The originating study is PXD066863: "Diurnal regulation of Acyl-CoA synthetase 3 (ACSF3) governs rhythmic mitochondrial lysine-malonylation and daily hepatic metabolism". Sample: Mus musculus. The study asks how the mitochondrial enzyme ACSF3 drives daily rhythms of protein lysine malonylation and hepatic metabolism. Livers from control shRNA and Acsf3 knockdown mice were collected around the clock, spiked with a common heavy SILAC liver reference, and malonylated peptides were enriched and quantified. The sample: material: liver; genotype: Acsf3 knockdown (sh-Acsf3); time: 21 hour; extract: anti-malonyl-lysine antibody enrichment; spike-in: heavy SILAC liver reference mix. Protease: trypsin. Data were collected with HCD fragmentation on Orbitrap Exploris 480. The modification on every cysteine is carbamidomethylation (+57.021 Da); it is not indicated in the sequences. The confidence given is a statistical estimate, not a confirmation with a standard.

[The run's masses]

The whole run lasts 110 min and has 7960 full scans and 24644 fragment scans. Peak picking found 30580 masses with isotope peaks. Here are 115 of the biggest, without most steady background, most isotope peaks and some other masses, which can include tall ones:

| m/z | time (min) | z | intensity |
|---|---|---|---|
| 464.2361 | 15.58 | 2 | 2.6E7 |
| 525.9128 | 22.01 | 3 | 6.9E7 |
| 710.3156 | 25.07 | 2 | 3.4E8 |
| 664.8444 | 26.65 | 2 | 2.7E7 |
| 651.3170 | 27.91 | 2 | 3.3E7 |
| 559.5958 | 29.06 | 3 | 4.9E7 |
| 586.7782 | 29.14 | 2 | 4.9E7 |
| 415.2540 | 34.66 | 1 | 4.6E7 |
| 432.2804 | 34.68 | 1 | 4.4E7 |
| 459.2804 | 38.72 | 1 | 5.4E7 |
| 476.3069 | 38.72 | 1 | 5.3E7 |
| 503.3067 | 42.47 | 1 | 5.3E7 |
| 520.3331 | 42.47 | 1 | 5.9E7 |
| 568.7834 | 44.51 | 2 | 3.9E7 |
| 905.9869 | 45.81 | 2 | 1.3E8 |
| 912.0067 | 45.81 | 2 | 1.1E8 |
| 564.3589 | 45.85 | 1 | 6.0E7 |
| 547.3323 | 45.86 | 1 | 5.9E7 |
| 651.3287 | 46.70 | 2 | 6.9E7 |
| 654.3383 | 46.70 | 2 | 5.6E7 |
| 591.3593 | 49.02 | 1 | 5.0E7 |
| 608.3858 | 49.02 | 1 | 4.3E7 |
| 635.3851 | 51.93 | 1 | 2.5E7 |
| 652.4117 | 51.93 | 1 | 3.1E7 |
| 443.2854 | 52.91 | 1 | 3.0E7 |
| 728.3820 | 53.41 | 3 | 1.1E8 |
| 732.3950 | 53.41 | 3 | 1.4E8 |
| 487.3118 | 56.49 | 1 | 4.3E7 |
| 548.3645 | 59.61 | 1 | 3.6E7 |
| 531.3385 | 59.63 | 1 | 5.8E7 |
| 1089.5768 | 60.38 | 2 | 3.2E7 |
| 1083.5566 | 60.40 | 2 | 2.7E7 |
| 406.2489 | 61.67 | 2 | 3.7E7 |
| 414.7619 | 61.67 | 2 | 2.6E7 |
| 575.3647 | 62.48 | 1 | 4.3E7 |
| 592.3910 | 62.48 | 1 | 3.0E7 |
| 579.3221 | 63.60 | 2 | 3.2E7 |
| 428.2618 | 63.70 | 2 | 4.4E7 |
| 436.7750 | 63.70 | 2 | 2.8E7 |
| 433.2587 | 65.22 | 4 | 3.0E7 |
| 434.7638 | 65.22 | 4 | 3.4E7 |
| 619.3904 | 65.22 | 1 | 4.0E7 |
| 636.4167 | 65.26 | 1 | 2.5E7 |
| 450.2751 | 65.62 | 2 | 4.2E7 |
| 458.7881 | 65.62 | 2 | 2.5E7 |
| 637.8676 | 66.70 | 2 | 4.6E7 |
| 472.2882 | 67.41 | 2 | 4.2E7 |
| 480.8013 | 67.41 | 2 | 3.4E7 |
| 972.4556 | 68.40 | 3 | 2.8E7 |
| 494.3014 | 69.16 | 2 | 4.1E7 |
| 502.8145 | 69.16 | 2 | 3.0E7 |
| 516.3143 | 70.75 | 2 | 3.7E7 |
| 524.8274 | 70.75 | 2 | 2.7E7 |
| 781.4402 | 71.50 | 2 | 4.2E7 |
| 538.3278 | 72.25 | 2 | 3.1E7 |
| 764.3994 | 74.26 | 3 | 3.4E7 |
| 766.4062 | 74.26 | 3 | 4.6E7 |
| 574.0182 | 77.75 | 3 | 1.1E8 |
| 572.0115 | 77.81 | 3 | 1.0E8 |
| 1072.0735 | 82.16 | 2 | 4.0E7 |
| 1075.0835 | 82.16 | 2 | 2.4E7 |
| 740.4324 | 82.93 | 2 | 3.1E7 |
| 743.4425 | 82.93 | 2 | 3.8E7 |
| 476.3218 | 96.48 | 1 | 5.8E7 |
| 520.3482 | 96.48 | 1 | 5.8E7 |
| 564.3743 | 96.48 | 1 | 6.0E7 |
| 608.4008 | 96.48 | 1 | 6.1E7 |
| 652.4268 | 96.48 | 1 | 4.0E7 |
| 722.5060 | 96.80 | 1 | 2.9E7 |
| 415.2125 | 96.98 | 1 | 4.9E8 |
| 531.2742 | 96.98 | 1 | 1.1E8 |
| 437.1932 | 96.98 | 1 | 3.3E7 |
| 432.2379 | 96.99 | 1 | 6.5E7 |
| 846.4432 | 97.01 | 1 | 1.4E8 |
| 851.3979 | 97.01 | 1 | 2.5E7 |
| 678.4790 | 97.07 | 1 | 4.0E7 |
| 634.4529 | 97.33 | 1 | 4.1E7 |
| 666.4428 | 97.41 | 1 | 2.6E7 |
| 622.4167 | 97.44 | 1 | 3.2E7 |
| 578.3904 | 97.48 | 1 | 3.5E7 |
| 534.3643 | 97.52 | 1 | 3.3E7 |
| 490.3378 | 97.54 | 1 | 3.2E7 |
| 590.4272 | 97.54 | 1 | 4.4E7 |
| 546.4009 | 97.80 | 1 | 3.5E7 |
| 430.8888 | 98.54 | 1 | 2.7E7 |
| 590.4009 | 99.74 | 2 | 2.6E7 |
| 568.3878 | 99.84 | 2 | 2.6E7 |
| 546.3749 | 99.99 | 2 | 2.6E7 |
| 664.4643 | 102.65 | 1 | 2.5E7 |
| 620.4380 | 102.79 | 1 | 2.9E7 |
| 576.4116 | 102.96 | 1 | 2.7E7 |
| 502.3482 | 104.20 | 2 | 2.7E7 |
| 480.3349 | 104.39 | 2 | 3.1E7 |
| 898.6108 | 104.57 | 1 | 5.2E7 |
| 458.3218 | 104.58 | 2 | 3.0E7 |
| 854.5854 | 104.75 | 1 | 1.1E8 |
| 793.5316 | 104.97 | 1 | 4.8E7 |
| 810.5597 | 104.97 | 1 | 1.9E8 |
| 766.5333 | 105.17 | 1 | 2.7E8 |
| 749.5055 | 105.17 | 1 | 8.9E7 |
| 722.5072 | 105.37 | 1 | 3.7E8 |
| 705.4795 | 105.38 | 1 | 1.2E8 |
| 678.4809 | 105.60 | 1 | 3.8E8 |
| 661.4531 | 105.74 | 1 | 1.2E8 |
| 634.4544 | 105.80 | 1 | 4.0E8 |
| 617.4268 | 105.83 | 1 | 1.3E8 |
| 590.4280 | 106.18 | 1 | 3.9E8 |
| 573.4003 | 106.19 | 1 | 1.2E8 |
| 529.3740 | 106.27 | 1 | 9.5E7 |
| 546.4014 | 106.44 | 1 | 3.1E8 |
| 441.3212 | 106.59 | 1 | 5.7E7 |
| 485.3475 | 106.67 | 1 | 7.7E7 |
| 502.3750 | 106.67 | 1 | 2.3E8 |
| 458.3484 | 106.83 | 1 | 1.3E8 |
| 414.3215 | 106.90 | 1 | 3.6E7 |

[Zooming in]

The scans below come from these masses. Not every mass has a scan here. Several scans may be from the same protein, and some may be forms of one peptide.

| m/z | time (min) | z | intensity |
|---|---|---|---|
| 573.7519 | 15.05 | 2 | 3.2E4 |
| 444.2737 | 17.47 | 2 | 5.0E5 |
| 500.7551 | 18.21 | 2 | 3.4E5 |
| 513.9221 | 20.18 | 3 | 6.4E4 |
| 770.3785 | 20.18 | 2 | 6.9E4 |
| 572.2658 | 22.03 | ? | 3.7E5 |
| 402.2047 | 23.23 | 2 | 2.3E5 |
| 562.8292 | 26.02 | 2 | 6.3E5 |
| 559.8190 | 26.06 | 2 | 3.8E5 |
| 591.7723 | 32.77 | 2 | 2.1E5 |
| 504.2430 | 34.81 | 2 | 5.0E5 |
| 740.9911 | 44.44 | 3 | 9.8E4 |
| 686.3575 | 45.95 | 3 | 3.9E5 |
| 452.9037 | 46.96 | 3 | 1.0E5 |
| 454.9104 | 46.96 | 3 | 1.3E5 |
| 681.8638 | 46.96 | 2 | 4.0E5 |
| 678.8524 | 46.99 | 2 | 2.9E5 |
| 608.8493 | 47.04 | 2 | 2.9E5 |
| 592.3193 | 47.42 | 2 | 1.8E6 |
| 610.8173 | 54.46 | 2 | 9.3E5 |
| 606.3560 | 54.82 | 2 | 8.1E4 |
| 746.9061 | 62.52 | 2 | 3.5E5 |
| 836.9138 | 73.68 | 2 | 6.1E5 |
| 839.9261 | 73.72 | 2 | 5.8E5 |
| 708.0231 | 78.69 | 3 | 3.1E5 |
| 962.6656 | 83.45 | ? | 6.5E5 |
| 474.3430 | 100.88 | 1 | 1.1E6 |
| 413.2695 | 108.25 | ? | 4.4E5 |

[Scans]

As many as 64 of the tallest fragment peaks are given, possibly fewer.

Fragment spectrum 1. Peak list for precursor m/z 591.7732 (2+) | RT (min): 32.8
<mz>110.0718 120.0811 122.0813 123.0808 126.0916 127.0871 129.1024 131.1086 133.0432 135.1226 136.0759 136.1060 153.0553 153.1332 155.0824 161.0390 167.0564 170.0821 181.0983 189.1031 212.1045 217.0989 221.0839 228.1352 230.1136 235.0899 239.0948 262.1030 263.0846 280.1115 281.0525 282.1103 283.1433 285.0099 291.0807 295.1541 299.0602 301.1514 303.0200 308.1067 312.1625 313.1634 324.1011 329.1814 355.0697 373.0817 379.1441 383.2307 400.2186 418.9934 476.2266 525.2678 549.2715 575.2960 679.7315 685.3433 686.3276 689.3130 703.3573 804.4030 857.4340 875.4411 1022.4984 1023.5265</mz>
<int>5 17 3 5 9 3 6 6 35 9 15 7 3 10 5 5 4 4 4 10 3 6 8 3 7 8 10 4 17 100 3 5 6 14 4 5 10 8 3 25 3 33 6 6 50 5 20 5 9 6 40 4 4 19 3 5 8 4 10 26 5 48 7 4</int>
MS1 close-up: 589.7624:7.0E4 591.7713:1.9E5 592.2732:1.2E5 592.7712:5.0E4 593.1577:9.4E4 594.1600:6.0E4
Best hit: CFATQVYCK[Label:13C(6)]
Conf.: very high
Protein: Uricase (Uox, P25688)
What each peak is:
280.1115,a(2)
875.4411,y(7)
476.2266,y(3)
133.0432,a(1)
313.1634,y(2)
804.4030,y(6)
308.1067,b(2)
379.1441,b(3)
575.2960,y(4)
120.0811,imm. F
136.0759,imm. Y
153.1332,y(1)
703.3573,y(5)
400.2186,int ATQV
135.1226,y(1)-H2O
686.3276,y(5)-NH3
301.1514,int ATQ
136.1060,y(1)-NH3
230.1136,int TQ
324.1011,int YC
329.1814,int TQV
857.4340,y(7)-H2O
295.1541,y(2)-H2O
689.3130,b(6)-H2O
228.1352,int QV
212.1045,int TQ-H2O

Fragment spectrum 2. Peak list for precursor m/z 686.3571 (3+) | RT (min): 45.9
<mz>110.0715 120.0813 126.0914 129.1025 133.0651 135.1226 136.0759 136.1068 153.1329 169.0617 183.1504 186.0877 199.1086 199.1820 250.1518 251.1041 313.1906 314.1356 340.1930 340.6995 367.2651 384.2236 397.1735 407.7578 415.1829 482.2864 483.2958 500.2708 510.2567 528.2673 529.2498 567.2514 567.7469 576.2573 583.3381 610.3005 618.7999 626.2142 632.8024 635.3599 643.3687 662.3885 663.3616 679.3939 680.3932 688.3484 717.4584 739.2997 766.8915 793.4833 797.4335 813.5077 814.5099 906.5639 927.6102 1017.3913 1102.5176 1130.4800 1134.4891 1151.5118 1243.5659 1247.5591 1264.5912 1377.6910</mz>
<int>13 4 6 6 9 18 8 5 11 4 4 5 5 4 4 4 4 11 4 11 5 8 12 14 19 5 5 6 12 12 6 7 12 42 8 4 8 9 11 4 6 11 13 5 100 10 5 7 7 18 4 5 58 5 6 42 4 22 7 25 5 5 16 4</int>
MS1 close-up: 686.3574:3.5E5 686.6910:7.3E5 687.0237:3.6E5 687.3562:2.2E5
Best hit: K[Label:13C(6)]DYLHGDNSDIIPTDTIK[Label:13C(6)]
Conf.: very high
Protein: Uricase (Uox, P25688)
What each peak is:
680.3932,y(6)
576.2573,b(10)^2
1151.5118,b(10)
415.1829,int PTDT
135.1226,y(1)-H2O
793.4833,y(7)
1264.5912,b(11)
110.0715,imm. H
663.3616,b(5)
567.7469,b(10)-NH3^2
528.2673,int PTDTI
662.3885,y(6)-H2O
340.6995,y(6)^2
632.8024,b(11)^2
153.1329,y(1)
314.1356,int PTD
136.0759,imm. Y
583.3381,y(5)
567.2514,b(10)-H2O^2
1134.4891,b(10)-NH3
906.5639,y(8)
136.1068,y(1)-NH3
367.2651,y(3)
482.2864,y(4)
1247.5591,b(11)-NH3
199.1086,int PT
250.1518,b(2)
1377.6910,b(12)
635.3599,a(5)

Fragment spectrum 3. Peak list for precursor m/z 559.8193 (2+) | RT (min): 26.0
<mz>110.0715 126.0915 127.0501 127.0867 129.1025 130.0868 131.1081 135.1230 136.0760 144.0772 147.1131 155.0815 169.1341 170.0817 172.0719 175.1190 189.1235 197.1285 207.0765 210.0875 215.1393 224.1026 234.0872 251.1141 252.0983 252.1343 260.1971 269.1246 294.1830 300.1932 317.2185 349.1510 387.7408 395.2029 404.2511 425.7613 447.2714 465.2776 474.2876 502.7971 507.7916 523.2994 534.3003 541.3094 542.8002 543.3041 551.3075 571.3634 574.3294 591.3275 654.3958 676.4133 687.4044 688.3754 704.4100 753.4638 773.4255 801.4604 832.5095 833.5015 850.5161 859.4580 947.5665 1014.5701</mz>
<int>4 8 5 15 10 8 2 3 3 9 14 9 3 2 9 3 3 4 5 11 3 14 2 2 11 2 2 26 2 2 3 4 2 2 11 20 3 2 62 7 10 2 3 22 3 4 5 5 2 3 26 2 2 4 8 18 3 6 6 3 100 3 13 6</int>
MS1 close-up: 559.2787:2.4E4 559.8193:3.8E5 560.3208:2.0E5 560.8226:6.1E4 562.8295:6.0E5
Best hit: NGPPVIHSGIK
Conf.: very high
Protein: Uricase (Uox, P25688)
What each peak is:
850.5161,y(8)
474.2876,y(9)^2
269.1246,b(3)
654.3958,y(6)
541.3094,y(5)
425.7613,y(8)^2
753.4638,y(7)
127.0867,int GP-CO
147.1131,y(1)
947.5665,y(9)
404.2511,y(4)
252.0983,b(3)-NH3
129.1025,y(1)-H2O
172.0719,b(2)
155.0815,int GP
144.0772,a(2)
130.0868,y(1)-NH3
502.7971,y(10)^2
832.5095,y(8)-H2O
551.3075,p-NH3^2
110.0715,imm. H
349.1510,b(4)-NH3
197.1285,int PV
447.2714,int PVIH
169.1341,int PV-CO
317.2185,y(3)
534.3003,int PVIHS
591.3275,int PVIHSG
465.2776,y(9)-H2O^2
395.2029,int IHSG
260.1971,y(2)
294.1830,int PPV
251.1141,b(3)-H2O
252.1343,int GPP
300.1932,y(3)-NH3
523.2994,y(5)-H2O

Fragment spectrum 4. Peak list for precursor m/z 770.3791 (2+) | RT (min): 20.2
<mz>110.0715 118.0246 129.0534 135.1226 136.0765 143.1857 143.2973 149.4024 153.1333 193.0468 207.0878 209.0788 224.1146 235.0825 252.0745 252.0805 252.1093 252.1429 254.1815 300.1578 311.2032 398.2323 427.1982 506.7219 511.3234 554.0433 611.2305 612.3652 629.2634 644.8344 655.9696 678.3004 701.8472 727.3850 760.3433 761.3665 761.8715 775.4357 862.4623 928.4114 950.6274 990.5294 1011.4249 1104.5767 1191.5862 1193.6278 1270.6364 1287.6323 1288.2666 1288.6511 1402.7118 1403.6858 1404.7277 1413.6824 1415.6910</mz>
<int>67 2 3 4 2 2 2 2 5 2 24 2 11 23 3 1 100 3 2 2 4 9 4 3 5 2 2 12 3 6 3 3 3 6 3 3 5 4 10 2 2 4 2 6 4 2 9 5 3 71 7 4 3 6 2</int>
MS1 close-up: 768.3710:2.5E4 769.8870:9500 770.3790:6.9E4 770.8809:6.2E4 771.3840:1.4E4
Best hit: HNPSNQSYTLSGTK[Label:13C(6)]
Conf.: very high
Protein: Glutaryl-CoA dehydrogenase, mitochondrial (Gcdh, Q60759)
What each peak is:
252.1093,b(2)
1288.6511,y(12)
110.0715,imm. H
235.0825,b(2)-NH3
612.3652,y(6)
224.1146,a(2)
862.4623,y(8)
398.2323,y(4)
1270.6364,y(12)-H2O
1402.7118,y(13)
1104.5767,y(10)
644.8344,y(12)^2
761.8715,p-NH3^2
511.3234,y(5)
153.1333,y(1)
775.4357,y(7)
1191.5862,y(11)
311.2032,y(3)
990.5294,y(9)
427.1982,int PSNQ
135.1226,y(1)-H2O
678.3004,b(6)
701.8472,y(13)^2
761.3665,p-H2O^2
254.1815,y(2)
1011.4249,b(9)-H2O
136.0765,imm. Y

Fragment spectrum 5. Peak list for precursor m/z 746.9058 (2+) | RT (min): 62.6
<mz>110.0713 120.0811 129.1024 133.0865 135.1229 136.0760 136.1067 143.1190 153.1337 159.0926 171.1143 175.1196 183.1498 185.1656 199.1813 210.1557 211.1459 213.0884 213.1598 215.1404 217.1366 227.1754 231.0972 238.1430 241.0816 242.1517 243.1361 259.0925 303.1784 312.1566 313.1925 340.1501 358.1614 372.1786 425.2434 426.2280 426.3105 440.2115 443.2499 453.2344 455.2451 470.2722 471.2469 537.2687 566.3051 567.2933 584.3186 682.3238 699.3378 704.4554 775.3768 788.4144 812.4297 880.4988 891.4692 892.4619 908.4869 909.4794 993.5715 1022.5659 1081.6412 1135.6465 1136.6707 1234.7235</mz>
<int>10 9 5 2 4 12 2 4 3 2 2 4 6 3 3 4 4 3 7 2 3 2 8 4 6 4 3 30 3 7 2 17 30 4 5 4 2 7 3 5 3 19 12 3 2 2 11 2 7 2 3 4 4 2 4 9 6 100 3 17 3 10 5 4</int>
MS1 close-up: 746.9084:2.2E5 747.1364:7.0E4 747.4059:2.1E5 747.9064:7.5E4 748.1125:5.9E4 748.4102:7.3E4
Best hit: EEVLLPLDNPYGK[Label:13C(6)]
Conf.: very high
Protein: Uricase (Uox, P25688)
What each peak is:
358.1614,b(3)
259.0925,b(2)
470.2722,y(4)
340.1501,b(3)-H2O
1022.5659,y(9)
471.2469,b(4)
136.0760,imm. Y
1135.6465,y(10)
892.4619,y(8)-NH3
231.0972,a(2)
699.3378,y(6)
213.1598,int VL
241.0816,b(2)-H2O
183.1498,int LP-CO
453.2344,b(4)-H2O
135.1229,y(1)-H2O
211.1459,int LP
812.4297,y(7)
1234.7235,y(11)
210.1557,y(2)
443.2499,a(4)
153.1337,y(1)
455.2451,y(8)^2
185.1656,int VL-CO
537.2687,int PLDNP
199.1813,int LL-CO
227.1754,int LL
682.3238,y(6)-NH3
136.1067,y(1)-NH3
567.2933,y(5)-NH3

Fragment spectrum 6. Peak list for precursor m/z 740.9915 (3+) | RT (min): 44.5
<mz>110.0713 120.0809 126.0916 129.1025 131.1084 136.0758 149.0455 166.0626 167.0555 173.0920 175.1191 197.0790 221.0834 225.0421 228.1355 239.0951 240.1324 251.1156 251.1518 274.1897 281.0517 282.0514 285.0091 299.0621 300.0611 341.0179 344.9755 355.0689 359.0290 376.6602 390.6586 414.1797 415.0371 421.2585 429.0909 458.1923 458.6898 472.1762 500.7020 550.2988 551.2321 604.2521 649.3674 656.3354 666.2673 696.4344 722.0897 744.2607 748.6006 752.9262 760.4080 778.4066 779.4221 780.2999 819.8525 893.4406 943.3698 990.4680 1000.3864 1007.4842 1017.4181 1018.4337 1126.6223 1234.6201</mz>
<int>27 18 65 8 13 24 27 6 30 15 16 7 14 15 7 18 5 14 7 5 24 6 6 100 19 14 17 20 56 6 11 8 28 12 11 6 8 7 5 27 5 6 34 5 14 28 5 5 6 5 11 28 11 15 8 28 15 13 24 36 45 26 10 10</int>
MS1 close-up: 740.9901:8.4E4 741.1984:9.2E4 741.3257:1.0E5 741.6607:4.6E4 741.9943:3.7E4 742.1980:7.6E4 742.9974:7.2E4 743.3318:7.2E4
Best hit: [Acetyl]-AHYHDNYGK[Malonyl]NDEVEFVR
Conf.: very high
Protein: Uricase (Uox, P25688)
What each peak is:
1007.4842,y(8)
649.3674,y(5)
893.4406,y(7)
778.4066,y(6)
550.2988,y(4)
110.0713,imm. H
1000.3864,b(8)
136.0758,imm. Y
120.0809,imm. F
175.1191,y(1)
943.3698,b(7)
780.2999,b(6)
666.2673,b(5)
251.1156,b(2)
990.4680,y(8)-NH3
421.2585,y(3)
390.6586,b(6)^2
760.4080,y(6)-H2O
414.1797,b(3)
458.1923,int NDEV
500.7020,b(8)^2
551.2321,b(4)
274.1897,y(2)

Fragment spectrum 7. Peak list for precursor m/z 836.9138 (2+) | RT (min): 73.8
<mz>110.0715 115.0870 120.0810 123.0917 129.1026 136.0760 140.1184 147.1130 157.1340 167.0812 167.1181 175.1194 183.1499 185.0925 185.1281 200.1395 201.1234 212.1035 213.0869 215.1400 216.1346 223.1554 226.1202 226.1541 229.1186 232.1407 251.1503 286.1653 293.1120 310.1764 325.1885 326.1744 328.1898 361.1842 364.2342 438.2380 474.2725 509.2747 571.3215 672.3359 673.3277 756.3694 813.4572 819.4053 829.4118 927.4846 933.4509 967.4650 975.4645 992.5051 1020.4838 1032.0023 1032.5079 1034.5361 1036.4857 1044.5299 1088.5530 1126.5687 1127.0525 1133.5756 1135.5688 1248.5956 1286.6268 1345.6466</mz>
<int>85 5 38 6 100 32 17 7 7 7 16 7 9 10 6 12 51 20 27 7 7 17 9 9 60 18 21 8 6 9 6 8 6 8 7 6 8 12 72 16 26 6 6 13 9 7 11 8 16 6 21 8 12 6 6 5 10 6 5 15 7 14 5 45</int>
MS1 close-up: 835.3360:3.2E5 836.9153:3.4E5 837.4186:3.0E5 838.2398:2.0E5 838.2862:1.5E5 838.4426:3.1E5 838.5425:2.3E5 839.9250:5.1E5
Best hit: DLVPDLSNFYAQYK
Conf.: very high
Protein: Succinate dehydrogenase [ubiquinone] iron-sulfur subunit, mitochondrial (Sdhb, Q9CQA3)
What each peak is:
129.1026,y(1)-H2O
229.1186,b(2)
201.1234,a(2)
1345.6466,y(11)
120.0810,imm. F
136.0760,imm. Y
673.3277,y(11)^2
1020.4838,y(8)
672.3359,y(5)
1133.5756,y(9)
1248.5956,y(10)
819.4053,y(6)
509.2747,y(4)
933.4509,y(7)
310.1764,y(2)
326.1744,int PDL
147.1130,y(1)
438.2380,y(3)
328.1898,b(3)

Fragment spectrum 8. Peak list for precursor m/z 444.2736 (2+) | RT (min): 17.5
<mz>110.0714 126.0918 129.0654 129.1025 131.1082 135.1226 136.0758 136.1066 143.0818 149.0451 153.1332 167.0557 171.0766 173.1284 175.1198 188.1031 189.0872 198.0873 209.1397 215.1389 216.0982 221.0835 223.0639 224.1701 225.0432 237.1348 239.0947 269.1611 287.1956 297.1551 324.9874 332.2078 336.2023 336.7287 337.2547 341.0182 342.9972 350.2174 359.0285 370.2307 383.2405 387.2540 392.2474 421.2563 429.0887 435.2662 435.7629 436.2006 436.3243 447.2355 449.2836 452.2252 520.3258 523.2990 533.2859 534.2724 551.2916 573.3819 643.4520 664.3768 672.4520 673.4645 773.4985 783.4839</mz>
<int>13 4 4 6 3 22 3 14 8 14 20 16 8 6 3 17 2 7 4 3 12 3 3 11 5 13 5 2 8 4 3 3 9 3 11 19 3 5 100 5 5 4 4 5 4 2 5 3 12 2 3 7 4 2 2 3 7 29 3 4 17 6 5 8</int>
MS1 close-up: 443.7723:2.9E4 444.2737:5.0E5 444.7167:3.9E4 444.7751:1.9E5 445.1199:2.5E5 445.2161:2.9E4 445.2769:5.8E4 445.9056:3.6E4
Best hit: NTVHVLAK[Label:13C(6)]
Conf.: very high
Protein: Uricase (Uox, P25688)
What each peak is:
573.3819,y(5)
135.1226,y(1)-H2O
153.1332,y(1)
188.1031,a(2)
672.4520,y(6)
136.1066,y(1)-NH3
110.0714,imm. H
216.0982,b(2)
436.3243,y(4)
224.1701,y(2)
337.2547,y(3)
336.2023,int VHV
287.1956,y(5)^2
452.2252,b(4)
551.2916,b(5)
198.0873,b(2)-H2O
421.2563,int HVLA
435.7629,p-NH3^2
773.4985,y(7)
350.2174,int HVL
387.2540,y(7)^2
664.3768,b(6)
297.1551,b(3)-H2O
336.7287,y(6)^2
534.2724,b(5)-NH3
435.2662,p-H2O^2
533.2859,b(5)-H2O
523.2990,a(5)

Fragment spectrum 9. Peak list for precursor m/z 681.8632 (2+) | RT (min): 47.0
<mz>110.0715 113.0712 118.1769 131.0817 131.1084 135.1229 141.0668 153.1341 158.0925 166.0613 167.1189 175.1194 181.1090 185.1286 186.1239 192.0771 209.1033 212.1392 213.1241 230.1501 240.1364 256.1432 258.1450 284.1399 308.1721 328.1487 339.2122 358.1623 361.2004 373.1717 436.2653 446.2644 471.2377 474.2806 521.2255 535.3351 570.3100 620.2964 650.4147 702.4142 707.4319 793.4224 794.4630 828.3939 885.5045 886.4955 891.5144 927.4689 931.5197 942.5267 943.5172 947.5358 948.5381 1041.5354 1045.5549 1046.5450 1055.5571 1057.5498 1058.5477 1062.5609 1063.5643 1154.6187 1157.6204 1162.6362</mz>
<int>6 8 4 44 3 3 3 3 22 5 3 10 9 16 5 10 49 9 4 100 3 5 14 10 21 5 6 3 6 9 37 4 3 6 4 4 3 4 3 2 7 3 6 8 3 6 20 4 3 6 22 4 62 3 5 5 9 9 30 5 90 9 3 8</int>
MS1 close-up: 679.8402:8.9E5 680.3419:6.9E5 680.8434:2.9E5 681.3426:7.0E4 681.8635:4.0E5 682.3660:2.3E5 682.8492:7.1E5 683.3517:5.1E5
Best hit: AHVYVEEVPWK[Label:13C(6)]
Conf.: very high
Protein: Uricase (Uox, P25688)
What each peak is:
209.1033,b(2)
436.2653,y(3)
308.1721,b(3)
1055.5571,y(8)
1154.6187,y(9)
181.1090,a(2)
828.3939,b(7)
339.2122,y(2)
110.0715,imm. H
535.3351,y(4)
927.4689,b(8)
521.2255,int YVEE
153.1341,y(1)
471.2377,b(4)
570.3100,b(5)
135.1229,y(1)-H2O
793.4224,y(6)
358.1623,int VEE

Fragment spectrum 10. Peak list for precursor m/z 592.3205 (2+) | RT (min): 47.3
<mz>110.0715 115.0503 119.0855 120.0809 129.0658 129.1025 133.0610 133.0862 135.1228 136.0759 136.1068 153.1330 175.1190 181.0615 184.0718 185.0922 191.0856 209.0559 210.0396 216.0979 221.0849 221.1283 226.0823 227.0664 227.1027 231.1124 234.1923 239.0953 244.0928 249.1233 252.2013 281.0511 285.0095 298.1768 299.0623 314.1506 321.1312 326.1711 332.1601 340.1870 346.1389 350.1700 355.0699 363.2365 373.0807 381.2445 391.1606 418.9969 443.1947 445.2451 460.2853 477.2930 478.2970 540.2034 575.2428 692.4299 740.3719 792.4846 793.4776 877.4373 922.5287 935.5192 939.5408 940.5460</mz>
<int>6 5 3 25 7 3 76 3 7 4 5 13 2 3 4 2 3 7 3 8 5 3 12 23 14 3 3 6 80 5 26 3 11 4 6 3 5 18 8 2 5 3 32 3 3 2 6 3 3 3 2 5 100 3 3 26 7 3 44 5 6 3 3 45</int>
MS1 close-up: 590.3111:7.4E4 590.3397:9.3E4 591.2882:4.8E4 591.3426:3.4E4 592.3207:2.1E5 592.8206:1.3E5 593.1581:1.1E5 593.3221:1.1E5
Best hit: DQFTTLPEVK[Label:13C(6)]
Conf.: very high
Protein: Uricase (Uox, P25688)
What each peak is:
478.2970,y(4)
244.0928,b(2)
940.5460,y(8)
793.4776,y(7)
692.4299,y(6)
252.2013,y(2)
120.0809,imm. F
227.0664,b(2)-NH3
326.1711,int PEV
227.1027,int PE
153.1330,y(1)
226.0823,b(2)-H2O
332.1601,int FTT-H2O
216.0979,a(2)
135.1228,y(1)-H2O
922.5287,y(8)-H2O
391.1606,b(3)
136.1068,y(1)-NH3
249.1233,int FT
221.1283,int FT-CO
231.1124,int FT-H2O
350.1700,int FTT
575.2428,b(5)-H2O
363.2365,y(3)-H2O
234.1923,y(2)-H2O
460.2853,y(4)-H2O
381.2445,y(3)
340.1870,int LPE

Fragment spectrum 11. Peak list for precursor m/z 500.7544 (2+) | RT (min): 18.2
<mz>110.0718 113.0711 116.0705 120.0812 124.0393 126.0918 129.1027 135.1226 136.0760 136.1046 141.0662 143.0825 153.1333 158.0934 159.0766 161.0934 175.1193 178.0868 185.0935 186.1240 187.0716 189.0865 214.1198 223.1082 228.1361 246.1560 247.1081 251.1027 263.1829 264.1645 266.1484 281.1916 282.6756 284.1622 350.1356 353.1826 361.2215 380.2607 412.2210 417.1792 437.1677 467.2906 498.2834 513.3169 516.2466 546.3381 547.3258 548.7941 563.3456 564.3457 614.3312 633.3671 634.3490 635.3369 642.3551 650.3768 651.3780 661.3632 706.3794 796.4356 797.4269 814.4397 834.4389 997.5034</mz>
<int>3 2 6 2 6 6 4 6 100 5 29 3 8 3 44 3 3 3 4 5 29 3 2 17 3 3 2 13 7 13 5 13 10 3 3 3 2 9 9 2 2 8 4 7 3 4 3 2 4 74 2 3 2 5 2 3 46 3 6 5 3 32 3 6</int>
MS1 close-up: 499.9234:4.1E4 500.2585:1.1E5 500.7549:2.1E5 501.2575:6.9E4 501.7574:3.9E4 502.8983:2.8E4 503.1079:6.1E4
Best hit: GEYSPSVQK[Label:13C(6)]
Conf.: very high
Protein: Uricase (Uox, P25688)
What each peak is:
136.0760,imm. Y
564.3457,y(5)
651.3780,y(6)
159.0766,a(2)
814.4397,y(7)
187.0716,b(2)
223.1082,int YS-CO
264.1645,y(2)-NH3
281.1916,y(2)
251.1027,int YS
282.6756,y(5)^2
380.2607,y(3)
412.2210,int PSVQ
467.2906,y(4)
153.1333,y(1)
263.1829,y(2)-H2O
135.1226,y(1)-H2O
796.4356,y(7)-H2O
266.1484,int PSV-H2O
136.1046,y(1)-NH3
185.0935,int SP
546.3381,y(5)-H2O
284.1622,int PSV
350.1356,b(3)
228.1361,int VQ
633.3671,y(6)-H2O
634.3490,y(6)-NH3
437.1677,b(4)

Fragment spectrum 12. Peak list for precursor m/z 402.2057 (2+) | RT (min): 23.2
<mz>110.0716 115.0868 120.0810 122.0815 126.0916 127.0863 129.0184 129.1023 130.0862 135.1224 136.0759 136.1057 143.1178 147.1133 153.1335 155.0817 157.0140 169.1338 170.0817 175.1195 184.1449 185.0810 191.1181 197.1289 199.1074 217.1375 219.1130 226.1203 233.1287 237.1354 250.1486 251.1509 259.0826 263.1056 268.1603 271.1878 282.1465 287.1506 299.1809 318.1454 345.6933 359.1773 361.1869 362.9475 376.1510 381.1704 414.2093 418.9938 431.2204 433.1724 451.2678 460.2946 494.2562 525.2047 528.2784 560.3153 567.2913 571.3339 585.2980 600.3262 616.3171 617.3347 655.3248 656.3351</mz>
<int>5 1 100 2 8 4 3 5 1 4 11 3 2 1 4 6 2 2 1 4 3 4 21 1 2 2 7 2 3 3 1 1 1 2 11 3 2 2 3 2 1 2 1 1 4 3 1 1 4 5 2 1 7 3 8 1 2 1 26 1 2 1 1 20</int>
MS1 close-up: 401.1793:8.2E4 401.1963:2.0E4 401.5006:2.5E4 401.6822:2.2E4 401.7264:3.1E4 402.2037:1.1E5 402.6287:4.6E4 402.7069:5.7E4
Best hit: FAGPYDK[Label:13C(6)]
Conf.: very high
Protein: Uricase (Uox, P25688)
What each peak is:
120.0810,imm. F
585.2980,y(5)
191.1181,a(2)
656.3351,y(6)
268.1603,y(2)
136.0759,imm. Y
528.2784,y(4)
219.1130,b(2)
155.0817,int GP
433.1724,int GPYD
135.1224,y(1)-H2O
127.0863,int GP-CO
153.1335,y(1)
376.1510,int PYD
431.2204,y(3)
136.1057,y(1)-NH3
318.1454,int GPY
567.2913,y(5)-H2O
226.1203,int AGP
250.1486,y(2)-H2O

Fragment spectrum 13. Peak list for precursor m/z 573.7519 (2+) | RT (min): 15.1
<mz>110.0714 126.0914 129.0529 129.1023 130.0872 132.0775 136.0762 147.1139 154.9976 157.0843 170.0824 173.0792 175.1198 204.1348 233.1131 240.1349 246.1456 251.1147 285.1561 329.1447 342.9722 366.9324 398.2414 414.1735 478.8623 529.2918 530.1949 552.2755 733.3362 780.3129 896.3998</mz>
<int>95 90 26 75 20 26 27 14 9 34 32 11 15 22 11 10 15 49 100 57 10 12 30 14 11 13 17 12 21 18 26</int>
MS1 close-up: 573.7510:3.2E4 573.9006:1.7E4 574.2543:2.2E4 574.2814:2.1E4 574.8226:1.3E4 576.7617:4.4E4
Against scan 6, this peptide measures about 1074.46 Da lighter. The peaks in common include that scan's b(2), b(3) and b(6).
Best hit: [Acetyl]-AHYHDNYGK
Conf.: very high
Protein: Uricase (Uox, P25688)
What each peak is:
110.0714,imm. H
129.1023,y(1)-H2O
251.1147,b(2)
136.0762,imm. Y
896.3998,y(7)
204.1348,y(2)
733.3362,y(6)
130.0872,y(1)-NH3
780.3129,b(6)
414.1735,b(3)
147.1139,y(1)

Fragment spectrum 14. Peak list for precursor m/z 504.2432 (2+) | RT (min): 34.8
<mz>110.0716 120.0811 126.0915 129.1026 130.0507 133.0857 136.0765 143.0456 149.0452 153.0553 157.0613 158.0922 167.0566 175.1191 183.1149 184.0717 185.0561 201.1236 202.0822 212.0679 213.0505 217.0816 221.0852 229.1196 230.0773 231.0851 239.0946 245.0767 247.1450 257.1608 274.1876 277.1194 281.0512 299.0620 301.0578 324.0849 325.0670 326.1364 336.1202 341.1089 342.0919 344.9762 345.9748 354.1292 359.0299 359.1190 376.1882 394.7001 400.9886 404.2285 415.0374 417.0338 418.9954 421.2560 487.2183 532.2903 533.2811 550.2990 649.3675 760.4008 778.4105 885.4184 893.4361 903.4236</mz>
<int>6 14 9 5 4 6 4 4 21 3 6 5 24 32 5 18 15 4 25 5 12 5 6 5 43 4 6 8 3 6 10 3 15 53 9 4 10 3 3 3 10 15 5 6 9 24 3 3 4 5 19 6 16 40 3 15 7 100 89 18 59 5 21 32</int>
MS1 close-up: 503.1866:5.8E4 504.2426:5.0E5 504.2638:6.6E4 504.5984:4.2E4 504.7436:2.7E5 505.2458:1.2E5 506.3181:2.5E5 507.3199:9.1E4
Relative to scan 6, the neutral mass is about 1213.48 Da lighter. Recurring here: scan 6's y(1), y(2), y(3), y(4), y(5), y(6) and y(7).
Best hit: NDEVEFVR
Conf.: very high
Protein: Uricase (Uox, P25688)
What each peak is:
550.2990,y(4)
649.3675,y(5)
778.4105,y(6)
230.0773,b(2)
421.2560,y(3)
175.1191,y(1)
202.0822,a(2)
359.1190,b(3)
893.4361,y(7)
760.4008,y(6)-H2O
532.2903,y(4)-H2O
120.0811,imm. F
213.0505,b(2)-NH3
274.1876,y(2)
342.0919,b(3)-NH3
245.0767,int DE
257.1608,y(2)-NH3
158.0922,y(1)-NH3
404.2285,y(3)-NH3
212.0679,b(2)-H2O
229.1196,int EV
217.0816,int DE-CO
201.1236,int EV-CO
277.1194,int EF
341.1089,b(3)-H2O
376.1882,int VEF
247.1450,int FV

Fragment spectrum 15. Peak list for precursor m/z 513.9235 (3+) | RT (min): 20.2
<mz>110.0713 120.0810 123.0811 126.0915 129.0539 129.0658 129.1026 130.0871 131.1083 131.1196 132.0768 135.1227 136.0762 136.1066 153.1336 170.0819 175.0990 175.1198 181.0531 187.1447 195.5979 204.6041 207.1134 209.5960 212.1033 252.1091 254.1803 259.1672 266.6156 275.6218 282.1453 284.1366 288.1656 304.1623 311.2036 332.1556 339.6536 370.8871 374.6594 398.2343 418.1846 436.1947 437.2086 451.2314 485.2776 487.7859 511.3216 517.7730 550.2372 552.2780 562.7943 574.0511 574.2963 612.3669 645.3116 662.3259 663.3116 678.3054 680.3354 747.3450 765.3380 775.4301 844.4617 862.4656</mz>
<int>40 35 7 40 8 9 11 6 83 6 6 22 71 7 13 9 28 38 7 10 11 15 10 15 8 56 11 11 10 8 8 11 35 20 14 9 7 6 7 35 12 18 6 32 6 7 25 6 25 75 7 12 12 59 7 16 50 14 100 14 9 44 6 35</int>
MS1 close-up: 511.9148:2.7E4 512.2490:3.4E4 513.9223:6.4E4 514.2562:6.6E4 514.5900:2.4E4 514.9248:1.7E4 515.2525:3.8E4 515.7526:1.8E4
Same neutral mass as scan 4, in a different charge state and at about the same time. Shared peaks include that scan's y(1), y(2), y(3), y(4), y(5), y(6), y(7) and y(8).
Best hit: HNPSNQSYTLSGTK[Label:13C(6)]
Conf.: very high
Protein: Glutaryl-CoA dehydrogenase, mitochondrial (Gcdh, Q60759)
What each peak is:
136.0762,imm. Y
612.3669,y(6)
252.1091,b(2)
775.4301,y(7)
110.0713,imm. H
398.2343,y(4)
862.4656,y(8)
511.3216,y(5)
550.2372,b(5)
135.1227,y(1)-H2O
436.1947,b(4)
209.5960,b(4)-H2O^2
678.3054,b(6)
311.2036,y(3)
153.1336,y(1)
418.1846,b(4)-H2O
254.1803,y(2)
266.6156,b(5)-H2O^2
765.3380,b(7)
275.6218,b(5)^2
339.6536,b(6)^2
136.1066,y(1)-NH3
374.6594,b(7)-NH3^2
844.4617,y(8)-H2O

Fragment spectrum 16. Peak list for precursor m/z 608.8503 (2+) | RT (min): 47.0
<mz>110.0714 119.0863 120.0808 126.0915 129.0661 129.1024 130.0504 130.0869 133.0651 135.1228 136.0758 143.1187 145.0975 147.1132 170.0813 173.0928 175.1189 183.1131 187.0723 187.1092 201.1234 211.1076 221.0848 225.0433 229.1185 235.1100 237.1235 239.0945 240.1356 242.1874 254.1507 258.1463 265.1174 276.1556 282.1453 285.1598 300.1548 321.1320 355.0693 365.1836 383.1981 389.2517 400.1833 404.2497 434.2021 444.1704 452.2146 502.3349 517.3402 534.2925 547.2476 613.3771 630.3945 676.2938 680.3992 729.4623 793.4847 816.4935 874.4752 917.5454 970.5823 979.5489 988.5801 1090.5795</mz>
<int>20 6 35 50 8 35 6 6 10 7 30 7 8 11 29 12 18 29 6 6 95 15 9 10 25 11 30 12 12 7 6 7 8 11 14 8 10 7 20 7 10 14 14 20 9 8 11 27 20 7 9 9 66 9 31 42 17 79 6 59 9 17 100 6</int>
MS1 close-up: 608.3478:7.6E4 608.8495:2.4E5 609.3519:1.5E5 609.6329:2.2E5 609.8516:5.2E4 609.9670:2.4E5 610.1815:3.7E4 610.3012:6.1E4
Best hit: EVATSVQLTLR
Conf.: very high
Protein: Uricase (Uox, P25688)
What each peak is:
988.5801,y(9)
201.1234,a(2)
816.4935,y(7)
630.3945,y(5)
917.5454,y(8)
729.4623,y(6)
502.3349,y(4)
229.1185,b(2)
175.1189,y(1)
211.1076,b(2)-H2O
282.1453,b(3)-H2O
389.2517,y(3)
173.0928,int AT
300.1548,b(3)
145.0975,int AT-CO
187.1092,int SV

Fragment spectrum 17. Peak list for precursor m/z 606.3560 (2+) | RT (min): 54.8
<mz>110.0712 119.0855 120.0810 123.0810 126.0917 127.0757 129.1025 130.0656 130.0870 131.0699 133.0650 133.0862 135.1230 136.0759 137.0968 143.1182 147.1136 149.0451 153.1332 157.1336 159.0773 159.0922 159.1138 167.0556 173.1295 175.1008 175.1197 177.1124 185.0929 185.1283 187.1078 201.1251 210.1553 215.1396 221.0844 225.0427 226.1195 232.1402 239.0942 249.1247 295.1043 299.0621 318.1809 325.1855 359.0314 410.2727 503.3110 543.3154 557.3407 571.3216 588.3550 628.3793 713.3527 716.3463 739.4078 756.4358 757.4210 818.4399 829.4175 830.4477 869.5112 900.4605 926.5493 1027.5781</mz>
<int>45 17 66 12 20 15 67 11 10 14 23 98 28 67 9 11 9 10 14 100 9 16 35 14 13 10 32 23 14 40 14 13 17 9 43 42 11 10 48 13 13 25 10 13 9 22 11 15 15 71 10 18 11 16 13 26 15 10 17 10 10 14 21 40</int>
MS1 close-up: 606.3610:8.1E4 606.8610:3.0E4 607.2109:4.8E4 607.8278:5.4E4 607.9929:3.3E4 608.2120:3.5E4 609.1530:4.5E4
Best hit: AITGIQAFTVGK[Label:13C(6)]
Conf.: very high
Protein: Glutaryl-CoA dehydrogenase, mitochondrial (Gcdh, Q60759)
What each peak is:
157.1336,a(2)
120.0810,imm. F
185.1283,b(2)
1027.5781,y(10)
135.1230,y(1)-H2O
756.4358,y(7)
410.2727,y(4)
926.5493,y(9)
628.3793,y(6)
210.1553,y(2)
557.3407,y(5)
153.1332,y(1)
739.4078,y(7)-NH3
325.1855,b(4)-H2O
869.5112,y(8)

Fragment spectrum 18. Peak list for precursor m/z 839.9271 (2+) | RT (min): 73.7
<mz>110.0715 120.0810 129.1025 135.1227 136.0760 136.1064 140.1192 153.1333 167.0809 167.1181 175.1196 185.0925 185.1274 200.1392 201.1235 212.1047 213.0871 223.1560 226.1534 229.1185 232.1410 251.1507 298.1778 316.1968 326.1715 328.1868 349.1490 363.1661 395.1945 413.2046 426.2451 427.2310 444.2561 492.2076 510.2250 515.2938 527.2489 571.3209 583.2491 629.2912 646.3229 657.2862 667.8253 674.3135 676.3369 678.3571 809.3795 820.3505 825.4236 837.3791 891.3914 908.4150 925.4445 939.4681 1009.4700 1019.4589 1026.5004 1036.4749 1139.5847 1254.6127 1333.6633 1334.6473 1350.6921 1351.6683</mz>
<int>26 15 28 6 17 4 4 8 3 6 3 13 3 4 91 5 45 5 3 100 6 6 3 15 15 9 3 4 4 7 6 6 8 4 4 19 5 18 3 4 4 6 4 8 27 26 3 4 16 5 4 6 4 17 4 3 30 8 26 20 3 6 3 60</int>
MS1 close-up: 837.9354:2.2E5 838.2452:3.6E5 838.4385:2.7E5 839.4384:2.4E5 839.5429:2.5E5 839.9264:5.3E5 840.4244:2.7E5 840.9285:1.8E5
Compared with scan 7, this peptide measures about 6.03 Da heavier. The peaks in common include scan 7's b(2) and b(3). Moved by the same mass: scan 7's y(2) to 316.1968, y(3) to 444.2561, y(4) to 515.2938, y(5) to 678.3571, y(6) to 825.4236.
Best hit: DLVPDLSNFYAQYK[Label:13C(6)]
Conf.: very high
Protein: Succinate dehydrogenase [ubiquinone] iron-sulfur subunit, mitochondrial (Sdhb, Q9CQA3)
What each peak is:
229.1185,b(2)
201.1235,a(2)
1351.6683,y(11)
213.0871,int PD
1026.5004,y(8)
676.3369,y(11)^2
678.3571,y(5)
1139.5847,y(9)
1254.6127,y(10)
515.2938,y(4)
136.0760,imm. Y
939.4681,y(7)
825.4236,y(6)
120.0810,imm. F
326.1715,int PDL
316.1968,y(2)
185.0925,int PD-CO
328.1868,b(3)
674.3135,int PDLSNF
153.1333,y(1)
444.2561,y(3)
413.2046,int PDLS
135.1227,y(1)-H2O
426.2451,y(3)-H2O
1334.6473,y(11)-NH3
427.2310,y(3)-NH3
527.2489,int PDLSN
667.8253,y(11)-NH3^2
363.1661,int YAQ
136.1064,y(1)-NH3
1009.4700,y(8)-NH3
1333.6633,y(11)-H2O
349.1490,int SNF

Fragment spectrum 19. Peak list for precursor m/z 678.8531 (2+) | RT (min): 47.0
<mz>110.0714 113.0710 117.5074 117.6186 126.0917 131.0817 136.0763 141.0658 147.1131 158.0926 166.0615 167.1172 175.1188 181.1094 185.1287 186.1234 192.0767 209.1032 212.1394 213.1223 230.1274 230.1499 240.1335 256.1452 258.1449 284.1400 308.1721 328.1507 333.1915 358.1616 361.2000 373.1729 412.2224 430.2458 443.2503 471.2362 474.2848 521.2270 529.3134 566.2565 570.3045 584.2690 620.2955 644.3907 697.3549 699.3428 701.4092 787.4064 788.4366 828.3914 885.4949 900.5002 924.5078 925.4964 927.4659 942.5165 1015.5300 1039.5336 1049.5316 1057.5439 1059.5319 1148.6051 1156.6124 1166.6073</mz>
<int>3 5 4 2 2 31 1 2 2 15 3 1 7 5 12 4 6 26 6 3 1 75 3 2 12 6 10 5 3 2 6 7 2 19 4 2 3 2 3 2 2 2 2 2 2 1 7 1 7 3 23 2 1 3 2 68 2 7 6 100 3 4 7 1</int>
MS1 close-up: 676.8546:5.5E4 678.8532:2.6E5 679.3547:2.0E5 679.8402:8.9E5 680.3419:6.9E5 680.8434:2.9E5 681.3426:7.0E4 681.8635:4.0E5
Against scan 9, this peptide measures about 6.02 Da lighter. The peaks in common include scan 9's b(2), b(3), b(4), b(5), b(7) and b(8). Shifted by that mass: that scan's y(1) to 147.1131, y(2) to 333.1915, y(3) to 430.2458, y(4) to 529.3134, y(6) to 787.4064.
Best hit: AHVYVEEVPWK
Conf.: very high
Protein: Uricase (Uox, P25688)
What each peak is:
209.1032,b(2)
430.2458,y(3)
308.1721,b(3)
1049.5316,y(8)
181.1094,a(2)
1148.6051,y(9)
333.1915,y(2)
828.3914,b(7)
110.0714,imm. H
529.3134,y(4)
147.1131,y(1)
927.4659,b(8)
570.3045,b(5)
471.2362,b(4)
699.3428,b(6)
136.0763,imm. Y
787.4064,y(6)

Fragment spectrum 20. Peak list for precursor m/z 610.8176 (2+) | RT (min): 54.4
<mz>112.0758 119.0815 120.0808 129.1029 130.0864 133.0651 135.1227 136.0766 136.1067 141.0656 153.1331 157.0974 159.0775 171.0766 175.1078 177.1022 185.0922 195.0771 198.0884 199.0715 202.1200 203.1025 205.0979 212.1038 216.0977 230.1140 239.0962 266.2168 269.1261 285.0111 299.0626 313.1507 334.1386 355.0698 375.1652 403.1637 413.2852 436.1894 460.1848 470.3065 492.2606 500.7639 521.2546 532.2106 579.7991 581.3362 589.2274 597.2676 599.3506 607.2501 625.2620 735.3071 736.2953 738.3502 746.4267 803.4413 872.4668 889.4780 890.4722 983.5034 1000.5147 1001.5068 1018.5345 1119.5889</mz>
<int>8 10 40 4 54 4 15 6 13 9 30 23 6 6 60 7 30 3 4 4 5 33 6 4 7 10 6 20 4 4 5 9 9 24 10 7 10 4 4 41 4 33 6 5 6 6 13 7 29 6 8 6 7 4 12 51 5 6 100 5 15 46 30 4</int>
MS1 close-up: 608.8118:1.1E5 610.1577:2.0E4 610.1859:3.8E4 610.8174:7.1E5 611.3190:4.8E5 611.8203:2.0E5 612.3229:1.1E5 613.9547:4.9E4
Best hit: TTQSGFEGFLK[Label:13C(6)]
Conf.: very high
Protein: Uricase (Uox, P25688)
What each peak is:
890.4722,y(8)
175.1078,a(2)
803.4413,y(7)
1001.5068,y(9)-NH3
470.3065,y(4)
120.0808,imm. F
203.1025,b(2)
500.7639,y(9)-H2O^2
185.0922,b(2)-H2O
153.1331,y(1)
1018.5345,y(9)
599.3506,y(5)
266.2168,y(2)
135.1227,y(1)-H2O
1000.5147,y(9)-H2O
136.1067,y(1)-NH3
746.4267,y(6)
230.1140,int TQ
413.2852,y(3)
313.1507,b(3)-H2O
334.1386,int GFE
177.1022,int GF-CO
216.0977,int QS
581.3362,y(5)-H2O
205.0979,int GF
202.1200,int TQ-CO
872.4668,y(8)-H2O
212.1038,int TQ-H2O
198.0884,int QS-H2O
1119.5889,y(10)

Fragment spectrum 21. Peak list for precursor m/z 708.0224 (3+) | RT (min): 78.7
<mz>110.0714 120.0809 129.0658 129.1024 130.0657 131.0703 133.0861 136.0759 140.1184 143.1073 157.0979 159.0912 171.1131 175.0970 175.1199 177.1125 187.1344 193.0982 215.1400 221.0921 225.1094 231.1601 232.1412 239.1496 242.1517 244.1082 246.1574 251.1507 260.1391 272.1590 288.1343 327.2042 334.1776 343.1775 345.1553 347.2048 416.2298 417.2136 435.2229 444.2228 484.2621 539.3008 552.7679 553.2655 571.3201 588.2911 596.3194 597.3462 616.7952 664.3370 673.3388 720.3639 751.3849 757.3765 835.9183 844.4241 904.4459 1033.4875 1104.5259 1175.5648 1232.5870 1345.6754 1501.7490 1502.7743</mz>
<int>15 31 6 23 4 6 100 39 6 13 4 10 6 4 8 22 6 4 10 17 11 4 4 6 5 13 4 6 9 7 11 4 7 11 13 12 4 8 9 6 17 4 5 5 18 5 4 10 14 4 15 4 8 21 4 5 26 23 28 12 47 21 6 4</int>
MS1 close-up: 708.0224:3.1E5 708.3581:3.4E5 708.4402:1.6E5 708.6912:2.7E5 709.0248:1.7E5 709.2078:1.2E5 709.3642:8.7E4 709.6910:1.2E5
Best hit: YGITWGVLGAAEFCLHTAR
Conf.: very high
Protein: Glutaryl-CoA dehydrogenase, mitochondrial (Gcdh, Q60759)
What each peak is:
1232.5870,y(11)
136.0759,imm. Y
120.0809,imm. F
1104.5259,y(9)
904.4459,y(7)
129.1024,int GV-CO
1033.4875,y(8)
757.3765,y(6)
1345.6754,y(12)
221.0921,b(2)
484.2621,y(4)
110.0714,imm. H
673.3388,y(12)^2
616.7952,y(11)^2
345.1553,int TWG
244.1082,int WG
1175.5648,y(10)
347.2048,y(3)
343.1775,int WGV
288.1343,int TW
597.3462,y(5)
215.1400,int IT
159.0912,imm. W
260.1391,int TW-CO
435.2229,b(4)
751.3849,y(14)^2
417.2136,b(4)-H2O
175.1199,y(1)
272.1590,int GIT
334.1776,b(3)
171.1131,int GI
251.1507,int LH
1501.7490,y(14)
444.2228,int TWGV
129.0658,int GA
242.1517,int LGA
553.2655,y(9)^2 13C
552.7679,y(9)^2
844.4241,y(15)^2
588.2911,y(10)^2
246.1574,y(2)
835.9183,y(15)-NH3^2
157.0979,int GV
664.3370,y(12)-H2O^2
327.2042,int GVLG
193.0982,a(2)

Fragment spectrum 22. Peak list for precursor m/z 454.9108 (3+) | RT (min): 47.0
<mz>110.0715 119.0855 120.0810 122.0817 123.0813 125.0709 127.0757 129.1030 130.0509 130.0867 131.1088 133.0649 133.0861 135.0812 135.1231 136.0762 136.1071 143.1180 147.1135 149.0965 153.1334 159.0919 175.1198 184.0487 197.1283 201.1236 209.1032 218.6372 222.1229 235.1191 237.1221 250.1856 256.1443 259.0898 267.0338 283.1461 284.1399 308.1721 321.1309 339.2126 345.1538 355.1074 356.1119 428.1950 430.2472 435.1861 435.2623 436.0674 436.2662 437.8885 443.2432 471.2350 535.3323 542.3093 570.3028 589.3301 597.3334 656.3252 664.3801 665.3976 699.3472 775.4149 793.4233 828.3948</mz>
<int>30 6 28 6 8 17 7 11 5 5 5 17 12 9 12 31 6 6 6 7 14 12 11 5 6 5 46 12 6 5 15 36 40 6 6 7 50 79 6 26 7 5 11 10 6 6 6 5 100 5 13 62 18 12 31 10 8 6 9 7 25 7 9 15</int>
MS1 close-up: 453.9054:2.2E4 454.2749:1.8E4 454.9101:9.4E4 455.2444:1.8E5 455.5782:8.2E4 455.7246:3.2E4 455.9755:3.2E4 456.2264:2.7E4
The same neutral mass as scan 9, at another charge and at about the same time. Shared peaks include that scan's b(4), b(5), b(7), y(1), y(2), y(3), y(4) and y(6).
Best hit: AHVYVEEVPWK[Label:13C(6)]
Conf.: very high
Protein: Uricase (Uox, P25688)
What each peak is:
436.2662,y(3)
308.1721,b(3)
471.2350,b(4)
284.1399,int PW
209.1032,b(2)
256.1443,int PW-CO
570.3028,b(5)
136.0762,imm. Y
110.0715,imm. H
339.2126,y(2)
699.3472,b(6)
535.3323,y(4)
828.3948,b(7)
153.1334,y(1)
443.2432,a(4)
159.0919,imm. W
218.6372,y(3)^2
542.3093,a(5)
135.1231,y(1)-H2O
664.3801,y(5)
793.4233,y(6)
775.4149,y(6)-H2O
136.1071,y(1)-NH3
197.1283,int VP

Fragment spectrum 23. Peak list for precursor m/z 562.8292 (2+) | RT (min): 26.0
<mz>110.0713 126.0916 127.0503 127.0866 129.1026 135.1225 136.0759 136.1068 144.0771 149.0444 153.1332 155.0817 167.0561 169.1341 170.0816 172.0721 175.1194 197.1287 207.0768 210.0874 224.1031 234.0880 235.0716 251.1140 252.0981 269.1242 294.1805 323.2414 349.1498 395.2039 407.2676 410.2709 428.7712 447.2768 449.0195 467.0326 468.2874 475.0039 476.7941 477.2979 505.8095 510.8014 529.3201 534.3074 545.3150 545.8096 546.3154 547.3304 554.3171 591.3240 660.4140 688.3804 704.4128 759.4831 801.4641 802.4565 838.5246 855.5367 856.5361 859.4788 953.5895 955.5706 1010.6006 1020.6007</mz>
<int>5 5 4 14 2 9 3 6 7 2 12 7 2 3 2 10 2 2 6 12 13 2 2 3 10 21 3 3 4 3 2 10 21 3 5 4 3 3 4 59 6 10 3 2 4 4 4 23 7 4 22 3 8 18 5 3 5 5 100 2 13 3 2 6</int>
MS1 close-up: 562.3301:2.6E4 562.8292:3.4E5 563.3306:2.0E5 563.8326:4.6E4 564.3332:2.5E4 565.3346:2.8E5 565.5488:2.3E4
Relative to scan 3, the neutral mass is about 6.02 Da heavier. Shared peaks include that scan's b(2) and b(3). Shifted by that mass: that scan's y(1) to 153.1332, y(3) to 323.2414, y(4) to 410.2709, y(5) to 547.3304, y(6) to 660.4140.
Best hit: NGPPVIHSGIK[Label:13C(6)]
Conf.: very high
Protein: Uricase (Uox, P25688)
What each peak is:
856.5361,y(8)
477.2979,y(9)^2
547.3304,y(5)
660.4140,y(6)
269.1242,b(3)
428.7712,y(8)^2
759.4831,y(7)
127.0866,int GP-CO
953.5895,y(9)
153.1332,y(1)
410.2709,y(4)
252.0981,b(3)-NH3
172.0721,b(2)
135.1225,y(1)-H2O
155.0817,int GP
144.0771,a(2)
554.3171,p-NH3^2
505.8095,y(10)^2
136.1068,y(1)-NH3
838.5246,y(8)-H2O
110.0713,imm. H
349.1498,b(4)-NH3
591.3240,int PVIHSG
251.1140,b(3)-H2O
323.2414,y(3)
395.2039,int IHSG
294.1805,int PPV
529.3201,y(5)-H2O
169.1341,int PV-CO
534.3074,int PVIHS
197.1287,int PV
407.2676,int PPVI

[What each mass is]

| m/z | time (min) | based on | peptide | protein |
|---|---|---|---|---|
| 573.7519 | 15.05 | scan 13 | [Acetyl]-AHYHDNYGK | Uox |
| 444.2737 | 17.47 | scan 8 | NTVHVLAK[Label:13C(6)] | Uox |
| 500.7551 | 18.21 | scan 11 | GEYSPSVQK[Label:13C(6)] | Uox |
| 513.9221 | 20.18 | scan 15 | HNPSNQSYTLSGTK[Label:13C(6)] | Gcdh |
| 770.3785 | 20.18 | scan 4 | HNPSNQSYTLSGTK[Label:13C(6)] | Gcdh |
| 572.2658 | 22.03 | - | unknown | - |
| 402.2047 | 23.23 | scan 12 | FAGPYDK[Label:13C(6)] | Uox |
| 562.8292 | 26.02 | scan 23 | NGPPVIHSGIK[Label:13C(6)] | Uox |
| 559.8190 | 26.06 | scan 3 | NGPPVIHSGIK | Uox |
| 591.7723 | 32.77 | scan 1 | CFATQVYCK[Label:13C(6)] | Uox |
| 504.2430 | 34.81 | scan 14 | NDEVEFVR | Uox |
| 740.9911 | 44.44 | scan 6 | [Acetyl]-AHYHDNYGK[Malonyl]NDEVEFVR | Uox |
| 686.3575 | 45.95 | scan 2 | K[Label:13C(6)]DYLHGDNSDIIPTDTIK[Label:13C(6)] | Uox |
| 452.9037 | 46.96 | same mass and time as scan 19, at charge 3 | AHVYVEEVPWK | Uox |
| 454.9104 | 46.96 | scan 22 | AHVYVEEVPWK[Label:13C(6)] | Uox |
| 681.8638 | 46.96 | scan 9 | AHVYVEEVPWK[Label:13C(6)] | Uox |
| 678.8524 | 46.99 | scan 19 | AHVYVEEVPWK | Uox |
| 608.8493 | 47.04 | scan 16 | EVATSVQLTLR | Uox |
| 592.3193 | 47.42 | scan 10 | DQFTTLPEVK[Label:13C(6)] | Uox |
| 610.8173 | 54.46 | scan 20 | TTQSGFEGFLK[Label:13C(6)] | Uox |
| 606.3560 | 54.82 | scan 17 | AITGIQAFTVGK[Label:13C(6)] | Gcdh |
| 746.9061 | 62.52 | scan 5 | EEVLLPLDNPYGK[Label:13C(6)] | Uox |
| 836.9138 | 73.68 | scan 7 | DLVPDLSNFYAQYK | Sdhb |
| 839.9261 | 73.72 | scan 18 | DLVPDLSNFYAQYK[Label:13C(6)] | Sdhb |
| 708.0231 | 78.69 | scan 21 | YGITWGVLGAAEFCLHTAR | Gcdh |
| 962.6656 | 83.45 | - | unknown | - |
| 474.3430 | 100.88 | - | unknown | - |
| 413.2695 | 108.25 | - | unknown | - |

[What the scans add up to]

- Scans 1, 2, 3, 5, 6, 8, 9, 10, 11, 12, 13, 14, 16, 19, 20, 22 and 23: 14 peptides of Uricase (Uox, P25688). These scans cover residues 2-18, 42-52, 55-80, 108-118, 148-158, 165-185, 188-196, 221-236 and 278-290 of its 303 residues.
- Scans 4, 15, 17 and 21: 3 peptides of Glutaryl-CoA dehydrogenase, mitochondrial (Gcdh, Q60759). These scans cover residues 197-210, 295-313 and 427-438 of its 438 residues.